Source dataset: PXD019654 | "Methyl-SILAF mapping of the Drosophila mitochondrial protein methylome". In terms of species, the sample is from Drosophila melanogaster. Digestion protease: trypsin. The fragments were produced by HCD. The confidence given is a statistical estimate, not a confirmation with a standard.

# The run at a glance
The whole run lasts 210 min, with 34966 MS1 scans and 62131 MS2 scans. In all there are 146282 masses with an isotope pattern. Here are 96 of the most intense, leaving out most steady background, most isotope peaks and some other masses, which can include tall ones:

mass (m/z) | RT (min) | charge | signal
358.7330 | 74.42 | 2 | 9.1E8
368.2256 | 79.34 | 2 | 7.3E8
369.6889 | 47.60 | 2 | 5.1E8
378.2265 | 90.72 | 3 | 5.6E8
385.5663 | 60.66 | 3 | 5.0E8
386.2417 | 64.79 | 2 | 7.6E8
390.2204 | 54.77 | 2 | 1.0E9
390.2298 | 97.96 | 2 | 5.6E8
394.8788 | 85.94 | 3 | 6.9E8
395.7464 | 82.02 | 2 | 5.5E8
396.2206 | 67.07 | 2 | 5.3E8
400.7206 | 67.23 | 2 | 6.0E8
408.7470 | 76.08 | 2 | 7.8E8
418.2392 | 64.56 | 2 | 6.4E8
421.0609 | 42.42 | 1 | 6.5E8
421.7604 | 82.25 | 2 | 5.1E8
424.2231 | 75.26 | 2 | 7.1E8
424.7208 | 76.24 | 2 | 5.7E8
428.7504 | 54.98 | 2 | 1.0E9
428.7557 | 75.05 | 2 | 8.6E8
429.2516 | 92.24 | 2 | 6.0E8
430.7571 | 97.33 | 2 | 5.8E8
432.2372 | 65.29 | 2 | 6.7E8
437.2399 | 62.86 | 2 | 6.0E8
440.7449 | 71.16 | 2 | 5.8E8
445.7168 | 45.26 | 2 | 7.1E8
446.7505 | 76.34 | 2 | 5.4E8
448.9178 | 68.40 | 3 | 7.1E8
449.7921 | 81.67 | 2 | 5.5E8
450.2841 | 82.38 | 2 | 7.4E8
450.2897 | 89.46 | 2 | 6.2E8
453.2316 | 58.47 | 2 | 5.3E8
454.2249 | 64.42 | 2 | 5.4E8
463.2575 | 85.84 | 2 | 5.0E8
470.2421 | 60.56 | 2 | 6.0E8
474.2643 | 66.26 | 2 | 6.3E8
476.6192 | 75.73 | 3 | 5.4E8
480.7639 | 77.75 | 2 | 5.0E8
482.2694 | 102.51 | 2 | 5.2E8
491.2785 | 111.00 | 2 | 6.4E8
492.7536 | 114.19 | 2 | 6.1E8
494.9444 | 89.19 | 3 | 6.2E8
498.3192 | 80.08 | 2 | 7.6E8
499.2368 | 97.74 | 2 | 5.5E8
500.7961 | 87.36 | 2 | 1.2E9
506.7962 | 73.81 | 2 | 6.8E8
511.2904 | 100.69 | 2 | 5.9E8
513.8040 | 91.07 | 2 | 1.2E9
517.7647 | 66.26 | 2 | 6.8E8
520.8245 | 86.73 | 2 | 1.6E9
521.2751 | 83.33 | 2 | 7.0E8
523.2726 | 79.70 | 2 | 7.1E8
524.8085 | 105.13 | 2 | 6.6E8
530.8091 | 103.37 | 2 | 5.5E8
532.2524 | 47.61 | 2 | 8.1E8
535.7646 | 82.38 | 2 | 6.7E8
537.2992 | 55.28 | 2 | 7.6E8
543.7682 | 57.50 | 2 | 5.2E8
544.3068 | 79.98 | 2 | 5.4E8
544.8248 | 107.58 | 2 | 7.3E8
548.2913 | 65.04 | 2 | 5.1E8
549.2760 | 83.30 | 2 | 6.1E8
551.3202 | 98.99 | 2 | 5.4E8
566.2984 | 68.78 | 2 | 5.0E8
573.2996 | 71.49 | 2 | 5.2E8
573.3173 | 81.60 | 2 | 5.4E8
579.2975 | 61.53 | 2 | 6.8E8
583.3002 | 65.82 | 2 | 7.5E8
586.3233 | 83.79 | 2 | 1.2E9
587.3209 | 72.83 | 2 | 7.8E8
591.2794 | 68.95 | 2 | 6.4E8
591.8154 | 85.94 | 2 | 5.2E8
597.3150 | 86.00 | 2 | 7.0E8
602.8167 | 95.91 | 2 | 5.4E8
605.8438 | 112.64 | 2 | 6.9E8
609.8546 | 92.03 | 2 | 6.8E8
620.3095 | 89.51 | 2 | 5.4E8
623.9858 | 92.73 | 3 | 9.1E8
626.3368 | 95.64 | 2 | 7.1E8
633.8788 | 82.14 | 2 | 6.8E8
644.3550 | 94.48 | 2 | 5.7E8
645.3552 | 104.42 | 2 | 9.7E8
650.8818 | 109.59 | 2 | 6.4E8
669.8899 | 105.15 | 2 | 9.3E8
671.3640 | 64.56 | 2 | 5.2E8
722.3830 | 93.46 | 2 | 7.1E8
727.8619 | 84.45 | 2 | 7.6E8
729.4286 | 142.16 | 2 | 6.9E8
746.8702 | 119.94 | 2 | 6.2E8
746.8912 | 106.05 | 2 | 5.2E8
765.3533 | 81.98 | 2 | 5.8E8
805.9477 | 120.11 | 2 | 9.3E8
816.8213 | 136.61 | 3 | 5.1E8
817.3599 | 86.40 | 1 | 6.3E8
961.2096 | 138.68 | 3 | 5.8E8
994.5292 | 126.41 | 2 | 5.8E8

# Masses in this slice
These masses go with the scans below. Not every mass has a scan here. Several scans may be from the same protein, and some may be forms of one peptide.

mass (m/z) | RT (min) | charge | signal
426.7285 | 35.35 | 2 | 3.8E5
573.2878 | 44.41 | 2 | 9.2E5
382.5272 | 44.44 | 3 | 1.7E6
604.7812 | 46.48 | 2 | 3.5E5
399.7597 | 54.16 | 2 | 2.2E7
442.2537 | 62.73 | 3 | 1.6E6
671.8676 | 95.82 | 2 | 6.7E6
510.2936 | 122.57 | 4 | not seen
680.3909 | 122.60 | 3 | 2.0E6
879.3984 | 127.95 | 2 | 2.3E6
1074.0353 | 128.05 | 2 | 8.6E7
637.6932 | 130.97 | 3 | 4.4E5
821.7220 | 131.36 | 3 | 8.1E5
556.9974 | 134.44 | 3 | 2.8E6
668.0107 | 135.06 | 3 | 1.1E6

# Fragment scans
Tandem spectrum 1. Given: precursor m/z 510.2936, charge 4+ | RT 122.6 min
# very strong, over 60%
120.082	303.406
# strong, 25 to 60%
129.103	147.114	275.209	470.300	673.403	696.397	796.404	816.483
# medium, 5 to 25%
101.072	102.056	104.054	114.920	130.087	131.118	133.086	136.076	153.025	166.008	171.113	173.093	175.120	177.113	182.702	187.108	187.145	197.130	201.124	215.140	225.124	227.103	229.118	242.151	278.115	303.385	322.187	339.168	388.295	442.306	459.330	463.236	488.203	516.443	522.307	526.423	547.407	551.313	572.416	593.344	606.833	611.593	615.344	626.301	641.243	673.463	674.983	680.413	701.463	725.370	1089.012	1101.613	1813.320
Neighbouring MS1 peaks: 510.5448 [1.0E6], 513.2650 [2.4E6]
Fragment matches:
- y1+, 147.114
- y2+, 275.209
- y3+, 388.295
- y4+, 459.330
- y5+, 572.416
- y6+, 701.463
- y7+, 816.483
- y10+, 1101.613
- y10++, 551.313
- y11++, 615.344
- b4+, 470.300
- b6+, 696.397
- y1-H2O+, 129.103
- y1-NH3+, 130.087
- y4-NH3+, 442.306
- y11-NH3++, 606.833
- b13-NH3++, 725.370
- imm Q, 101.072
- imm E, 102.056
Candidate: KIDLPELQGDIDEIAIKK, probability 0.99
Source protein: Inosine triphosphate pyrophosphatase (CG8891, Q9VMW7)
Probable co-eluting peptide: VDGTDVFAVYNAMK (3+, m/z 510.58): y4+ 463.236, b5+ 488.203, y5+ 626.301, y7+ 796.404

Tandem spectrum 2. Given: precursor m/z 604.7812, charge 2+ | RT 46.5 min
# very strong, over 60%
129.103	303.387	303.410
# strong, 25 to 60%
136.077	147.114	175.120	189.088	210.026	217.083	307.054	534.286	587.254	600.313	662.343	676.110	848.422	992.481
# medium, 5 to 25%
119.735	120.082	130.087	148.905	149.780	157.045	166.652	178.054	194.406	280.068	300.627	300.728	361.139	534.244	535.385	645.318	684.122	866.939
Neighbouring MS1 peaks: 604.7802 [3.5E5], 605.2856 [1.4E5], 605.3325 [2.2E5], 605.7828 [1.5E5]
Fragment matches:
- y1+, 175.120
- y4+, 534.286
- y5+, 662.343
- y6+, 848.422
- y8+, 992.481
- b2+, 217.083
- b4+, 361.139
- y5-NH3+, 645.318
- a2+, 189.088
Candidate: SEGSWQAC(cam)KR, probability 0.99
Source protein: SD08549p (Dmel\CG7943, Q7K483)

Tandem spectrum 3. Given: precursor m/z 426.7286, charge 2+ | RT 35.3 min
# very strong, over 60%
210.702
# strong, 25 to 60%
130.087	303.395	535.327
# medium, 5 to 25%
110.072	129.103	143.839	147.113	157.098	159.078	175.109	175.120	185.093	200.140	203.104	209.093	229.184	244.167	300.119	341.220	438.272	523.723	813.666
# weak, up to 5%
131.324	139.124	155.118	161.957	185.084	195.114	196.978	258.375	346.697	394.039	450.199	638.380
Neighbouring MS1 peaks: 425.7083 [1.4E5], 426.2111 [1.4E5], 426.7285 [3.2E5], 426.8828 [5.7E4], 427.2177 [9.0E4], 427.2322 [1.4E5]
Fragment matches:
- y1+, 147.113
- y2+, 244.167
- y3+, 341.220
- y4+, 438.272
- y5+, 535.327
- b2+, 203.104
- y1-H2O+, 129.103
- y1-NH3+, 130.087
- b2-H2O+, 185.093
- b3-H2O+, 300.119
- a2+, 175.109
- internal-PP, 195.114
Candidate: TTDPPPPK, probability 0.99
Source protein: SD08549p (Dmel\CG7943, Q7K483)

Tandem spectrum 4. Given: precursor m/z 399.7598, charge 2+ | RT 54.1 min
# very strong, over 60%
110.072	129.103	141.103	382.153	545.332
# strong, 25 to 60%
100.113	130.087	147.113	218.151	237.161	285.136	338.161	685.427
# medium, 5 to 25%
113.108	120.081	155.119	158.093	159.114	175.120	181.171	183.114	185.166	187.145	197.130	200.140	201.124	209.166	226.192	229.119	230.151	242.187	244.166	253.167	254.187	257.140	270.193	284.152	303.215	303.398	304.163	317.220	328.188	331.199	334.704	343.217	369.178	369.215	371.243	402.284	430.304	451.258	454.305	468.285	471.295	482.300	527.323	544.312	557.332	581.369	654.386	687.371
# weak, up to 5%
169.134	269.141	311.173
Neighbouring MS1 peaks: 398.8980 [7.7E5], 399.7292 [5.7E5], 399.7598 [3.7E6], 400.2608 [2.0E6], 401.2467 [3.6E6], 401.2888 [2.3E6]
Fragment matches:
- y1+, 147.113
- y2+, 218.151
- y5+, 557.332
- b2+, 242.187
- b4+, 468.285
- b5+, 581.369
- y1-H2O+, 129.103
- y1-NH3+, 130.087
- y2-H2O+, 200.140
- y2-NH3+, 201.124
- b4-NH3+, 451.258
Candidate: KLPEIAK, probability 0.85
Source protein: Oligopeptide transporter 1 (CG32780, X2JCG8)

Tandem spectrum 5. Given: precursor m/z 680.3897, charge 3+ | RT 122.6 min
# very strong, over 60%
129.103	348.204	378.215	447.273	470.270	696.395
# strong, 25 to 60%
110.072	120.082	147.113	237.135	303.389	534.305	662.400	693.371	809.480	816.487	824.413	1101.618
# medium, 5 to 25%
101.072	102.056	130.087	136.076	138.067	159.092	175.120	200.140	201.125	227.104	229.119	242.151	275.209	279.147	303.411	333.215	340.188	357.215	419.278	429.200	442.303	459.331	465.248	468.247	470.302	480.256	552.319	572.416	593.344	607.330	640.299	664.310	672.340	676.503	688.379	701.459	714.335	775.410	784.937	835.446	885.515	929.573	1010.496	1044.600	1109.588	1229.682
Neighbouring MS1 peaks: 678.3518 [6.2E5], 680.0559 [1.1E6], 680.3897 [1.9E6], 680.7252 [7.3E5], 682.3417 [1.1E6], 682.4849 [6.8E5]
Fragment matches:
- y1+, 147.113
- y2+, 275.209
- y4+, 459.331
- y5+, 572.416
- y6+, 701.459
- y7+, 816.487
- y8+, 929.573
- y9+, 1044.600
- y10+, 1101.618
- y11+, 1229.682
- y14++, 784.937
- b3+, 357.215
- b4+, 470.302
- b6+, 696.395
- b7+, 809.480
- b10+, 1109.588
- y1-H2O+, 129.103
- y1-NH3+, 130.087
- y4-NH3+, 442.303
- b3-NH3+, 340.188
- internal-DEIA, 429.200
- internal-PELQ, 468.247
- internal-PELQGD, 640.299
- imm Q, 101.072
- imm E, 102.056
Candidate: KIDLPELQGDIDEIAIKK at M+1, probability 0.99
Source protein: Inosine triphosphate pyrophosphatase (CG8891, Q9VMW7)

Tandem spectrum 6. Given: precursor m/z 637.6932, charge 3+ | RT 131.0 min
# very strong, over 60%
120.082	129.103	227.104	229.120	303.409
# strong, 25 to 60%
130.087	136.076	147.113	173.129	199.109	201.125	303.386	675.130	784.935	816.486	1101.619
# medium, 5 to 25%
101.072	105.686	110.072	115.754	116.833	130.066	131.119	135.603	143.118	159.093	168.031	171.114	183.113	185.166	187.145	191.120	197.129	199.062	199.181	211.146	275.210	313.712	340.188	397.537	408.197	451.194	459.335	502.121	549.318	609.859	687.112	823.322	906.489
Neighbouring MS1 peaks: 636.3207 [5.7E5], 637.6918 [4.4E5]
Fragment matches:
- y1+, 147.113
- y2+, 275.210
- y4+, 459.335
- y7+, 816.486
- y10+, 1101.619
- y14++, 784.935
- b2+, 229.120
- y1-H2O+, 129.103
- y1-NH3+, 130.087
- a2+, 201.125
- internal-LPE, 340.188
- imm Q, 101.072
Candidate: IDLPELQGDIDEIAIKK at M+1, probability 0.90
Source protein: Inosine triphosphate pyrophosphatase (CG8891, Q9VMW7)

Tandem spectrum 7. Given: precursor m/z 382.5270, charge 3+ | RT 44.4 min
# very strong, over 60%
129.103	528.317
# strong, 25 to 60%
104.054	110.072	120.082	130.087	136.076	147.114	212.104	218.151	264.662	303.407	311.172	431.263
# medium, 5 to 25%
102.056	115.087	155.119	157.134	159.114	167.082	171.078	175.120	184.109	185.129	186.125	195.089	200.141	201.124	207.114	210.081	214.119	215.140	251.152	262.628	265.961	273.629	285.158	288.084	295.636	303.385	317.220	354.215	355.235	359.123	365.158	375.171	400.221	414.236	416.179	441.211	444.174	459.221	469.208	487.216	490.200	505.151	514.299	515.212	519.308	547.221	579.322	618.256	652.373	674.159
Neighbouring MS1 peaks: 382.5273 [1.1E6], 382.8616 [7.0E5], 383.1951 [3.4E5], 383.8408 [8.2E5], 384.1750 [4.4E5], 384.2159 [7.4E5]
Fragment matches:
- y1+, 147.114
- y2+, 218.151
- y3+, 317.220
- y3++, 159.114
- y4+, 431.263
- y5+, 528.317
- y5++, 264.662
- b3+, 375.171
- b4+, 490.200
- b5+, 547.221
- b6+, 618.256
- y1-H2O+, 129.103
- y1-NH3+, 130.087
- y2-H2O+, 200.141
- y2-NH3+, 201.124
- y4-NH3+, 414.236
- internal-NVA, 285.158
- internal-DDG, 288.084
- internal-PNV, 311.172
- internal-DDGA, 359.123
- internal-KDDG, 416.179
- imm M, 104.054
Candidate: MKDDGAPNVAK, probability 0.99
Source protein: SD08549p (Dmel\CG7943, Q7K483)

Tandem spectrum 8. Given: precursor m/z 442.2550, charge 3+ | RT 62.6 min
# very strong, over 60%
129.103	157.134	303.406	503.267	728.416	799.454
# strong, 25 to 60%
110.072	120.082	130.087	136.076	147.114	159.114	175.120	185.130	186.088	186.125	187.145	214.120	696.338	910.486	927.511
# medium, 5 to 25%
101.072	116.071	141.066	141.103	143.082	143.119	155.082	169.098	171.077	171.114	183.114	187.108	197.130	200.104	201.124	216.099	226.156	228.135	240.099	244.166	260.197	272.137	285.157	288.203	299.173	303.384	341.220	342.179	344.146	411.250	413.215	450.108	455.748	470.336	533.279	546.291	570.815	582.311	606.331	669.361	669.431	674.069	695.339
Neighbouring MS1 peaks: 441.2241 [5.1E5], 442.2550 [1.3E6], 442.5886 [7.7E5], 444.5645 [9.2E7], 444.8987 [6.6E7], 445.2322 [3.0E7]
Fragment matches:
- y1+, 147.114
- y4+, 503.267
- y6+, 728.416
- y7+, 799.454
- y8+, 927.511
- y10++, 570.815
- y11++, 606.331
- b2+, 185.130
- b3+, 299.173
- y1-H2O+, 129.103
- y1-NH3+, 130.087
- y8-NH3+, 910.486
- y8-NH3++, 455.748
- a2+, 157.134
- internal-ANV, 285.157
- internal-NVQ, 342.179
- internal-ANVQ, 413.215
- internal-PKPC(cam)V, 582.311
- imm Q, 101.072
Candidate: LANVQAPKPC(cam)VK, probability 0.99
Source protein: GEO08278p1 (Gbp3, Q9VCT2)

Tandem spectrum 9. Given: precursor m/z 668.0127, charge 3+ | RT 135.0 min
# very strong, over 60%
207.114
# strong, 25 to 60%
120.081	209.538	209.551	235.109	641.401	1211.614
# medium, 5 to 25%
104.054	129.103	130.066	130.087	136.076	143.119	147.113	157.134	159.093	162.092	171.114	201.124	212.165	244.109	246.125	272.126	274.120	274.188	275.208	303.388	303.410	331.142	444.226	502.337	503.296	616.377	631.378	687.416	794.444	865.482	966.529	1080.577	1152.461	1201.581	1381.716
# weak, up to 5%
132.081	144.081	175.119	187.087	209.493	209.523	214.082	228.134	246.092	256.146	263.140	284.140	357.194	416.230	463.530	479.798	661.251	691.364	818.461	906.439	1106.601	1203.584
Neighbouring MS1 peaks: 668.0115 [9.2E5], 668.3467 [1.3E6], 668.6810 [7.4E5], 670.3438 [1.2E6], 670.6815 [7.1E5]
Fragment matches:
- y1+, 147.113
- y2+, 275.208
- y4+, 502.337
- y5+, 631.378
- y6+, 794.444
- y7+, 865.482
- y8+, 966.529
- y9+, 1080.577
- y10+, 1211.614
- y12+, 1381.716
- y12++, 691.364
- b2+, 235.109
- y1-H2O+, 129.103
- y1-NH3+, 130.087
- a2+, 207.114
- internal-GI-CO, 143.119
- internal-GI, 171.114
- internal-IS, 201.124
- internal-NL, 228.134
- internal-WG, 244.109
- internal-MN, 246.092
- internal-SW-CO, 246.125
- internal-SW, 274.120
- internal-SWG, 331.142
- internal-WGI, 357.194
- internal-ISWG, 444.226
- imm M, 104.054
- imm F, 120.081
- imm Y, 136.076
- imm W, 159.093
Candidate: SFISWGIMNTAYENLKK, probability 0.99
Source protein: SD08549p (Dmel\CG7943, Q7K483)

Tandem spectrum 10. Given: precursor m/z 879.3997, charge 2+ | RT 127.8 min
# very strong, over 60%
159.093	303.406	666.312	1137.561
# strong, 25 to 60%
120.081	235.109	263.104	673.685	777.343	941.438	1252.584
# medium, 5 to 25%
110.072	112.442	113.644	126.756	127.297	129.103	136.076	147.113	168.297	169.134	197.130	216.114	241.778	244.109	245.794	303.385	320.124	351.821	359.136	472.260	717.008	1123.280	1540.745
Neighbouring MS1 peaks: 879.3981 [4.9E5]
Fragment matches:
- y1+, 147.113
- y6+, 666.312
- y8+, 941.438
- y10+, 1137.561
- y11+, 1252.584
- b2+, 263.104
- b3+, 320.124
- y1-H2O+, 129.103
- y7-NH3+, 777.343
- a2+, 235.109
- internal-PV-CO, 169.134
- internal-PV, 197.130
- internal-GW-CO, 216.114
- internal-GW, 244.109
- internal-GWD, 359.136
- internal-PVFQ, 472.260
- imm F, 120.081
- imm Y, 136.076
- imm W, 159.093
Candidate: DFGWDPVFQPSGYDK, probability 0.99
Source protein: Inosine triphosphate pyrophosphatase (CG8891, Q9VMW7)

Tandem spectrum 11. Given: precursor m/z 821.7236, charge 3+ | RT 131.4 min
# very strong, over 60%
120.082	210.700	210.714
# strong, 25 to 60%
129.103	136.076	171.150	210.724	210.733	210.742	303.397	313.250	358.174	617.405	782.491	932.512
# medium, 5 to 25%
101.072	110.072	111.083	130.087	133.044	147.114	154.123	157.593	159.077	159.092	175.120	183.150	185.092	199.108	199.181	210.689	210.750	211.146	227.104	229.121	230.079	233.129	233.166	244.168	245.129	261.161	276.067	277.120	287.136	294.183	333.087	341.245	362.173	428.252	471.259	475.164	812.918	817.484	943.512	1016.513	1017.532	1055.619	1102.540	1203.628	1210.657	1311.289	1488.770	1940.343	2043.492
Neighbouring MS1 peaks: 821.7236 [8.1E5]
Fragment matches:
- y1+, 147.114
- y2+, 294.183
- y5+, 617.405
- y7+, 817.484
- y8+, 932.512
- y11+, 1203.628
- b2+, 159.077
- b3+, 287.136
- b4+, 358.174
- b5+, 471.259
- y1-H2O+, 129.103
- y1-NH3+, 130.087
- internal-C(cam)DG, 333.087
- imm Q, 101.072
- imm F, 120.082
- imm C(cam), 133.044
- imm Y, 136.076
Candidate: SAQAIC(cam)TFGYC(cam)DGVDAEPLIFK at M+1, probability 0.90
Source protein: Inosine triphosphate pyrophosphatase (CG8891, Q9VMW7)

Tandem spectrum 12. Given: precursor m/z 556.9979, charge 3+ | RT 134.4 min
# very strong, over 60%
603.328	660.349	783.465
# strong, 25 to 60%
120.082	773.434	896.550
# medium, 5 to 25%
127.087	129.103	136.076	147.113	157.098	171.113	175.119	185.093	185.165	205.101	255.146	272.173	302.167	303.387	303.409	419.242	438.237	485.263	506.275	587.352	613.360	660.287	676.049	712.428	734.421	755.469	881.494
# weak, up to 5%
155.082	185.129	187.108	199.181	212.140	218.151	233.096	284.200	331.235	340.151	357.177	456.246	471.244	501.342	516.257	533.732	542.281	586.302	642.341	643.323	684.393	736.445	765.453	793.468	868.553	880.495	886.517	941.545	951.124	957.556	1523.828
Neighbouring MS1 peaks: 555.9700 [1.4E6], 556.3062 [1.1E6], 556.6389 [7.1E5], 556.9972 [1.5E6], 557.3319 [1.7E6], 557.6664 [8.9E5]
Fragment matches:
- y1+, 175.119
- y2+, 272.173
- y3+, 419.242
- y4+, 506.275
- y5+, 603.328
- y5++, 302.167
- y6+, 660.349
- y7+, 773.434
- y8+, 886.517
- y9+, 957.556
- b5+, 613.360
- b6+, 712.428
- b7+, 783.465
- b8+, 896.550
- y2-NH3+, 255.146
- y5-NH3+, 586.302
- y6-H2O+, 642.341
- y6-NH3+, 643.323
- b7-H2O+, 765.453
- a7+, 755.469
- a8+, 868.553
- internal-GP-CO, 127.087
- internal-GP, 155.082
- internal-PS-CO, 157.098
- internal-VA, 171.113
- internal-PS, 185.093
- internal-AI, 185.129
- internal-LVA, 284.200
- internal-EELV, 471.244
- internal-LEEL, 485.263
- imm F, 120.082
Candidate: KLEELVAILGPSFPR, probability 0.99
Source protein: Inosine triphosphate pyrophosphatase (CG8891, Q9VMW7)
Probable co-eluting peptide: QIDVPSFSGSFGILAK (3+, m/z 555.97): y1+ 147.113, y2+ 218.151, y3+ 331.235, b3+ 357.177, b4+ 456.246, y5+ 501.342

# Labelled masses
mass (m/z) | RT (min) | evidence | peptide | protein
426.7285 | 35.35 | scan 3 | TTDPPPPK | SD08549p (Q7K483)
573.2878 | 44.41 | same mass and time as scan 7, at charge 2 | MKDDGAPNVAK | SD08549p (Q7K483)
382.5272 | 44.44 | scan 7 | MKDDGAPNVAK | SD08549p (Q7K483)
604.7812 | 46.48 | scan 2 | SEGSWQAC(cam)KR | SD08549p (Q7K483)
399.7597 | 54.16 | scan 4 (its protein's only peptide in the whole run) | KLPEIAK | Oligopeptide transporter 1 (X2JCG8) (rests on one peptide)
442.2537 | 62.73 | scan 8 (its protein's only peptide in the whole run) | LANVQAPKPC(cam)VK | Gbp3 (rests on one peptide)
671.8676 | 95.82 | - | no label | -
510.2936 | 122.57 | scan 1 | KIDLPELQGDIDEIAIKK | CG8891
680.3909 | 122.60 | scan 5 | KIDLPELQGDIDEIAIKK at M+1 | CG8891
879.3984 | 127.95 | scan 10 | DFGWDPVFQPSGYDK | CG8891
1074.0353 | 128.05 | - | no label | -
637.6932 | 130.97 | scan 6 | IDLPELQGDIDEIAIKK at M+1 | CG8891
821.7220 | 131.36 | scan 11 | SAQAIC(cam)TFGYC(cam)DGVDAEPLIFK at M+1 | CG8891
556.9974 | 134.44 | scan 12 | KLEELVAILGPSFPR | CG8891
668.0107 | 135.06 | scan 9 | SFISWGIMNTAYENLKK | SD08549p (Q7K483)

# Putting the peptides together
- Scans 1, 5, 6, 10, 11 and 12: 5 peptides of Inosine triphosphate pyrophosphatase (CG8891, Q9VMW7). These scans cover residues 14-28, 34-51, 106-127 and 142-156 of its 191 residues.
- Scans 2, 3, 7 and 9: 4 peptides of SD08549p (Dmel\CG7943, Q7K483). These scans cover residues 1-19, 271-280 and 303-319 of its 332 residues.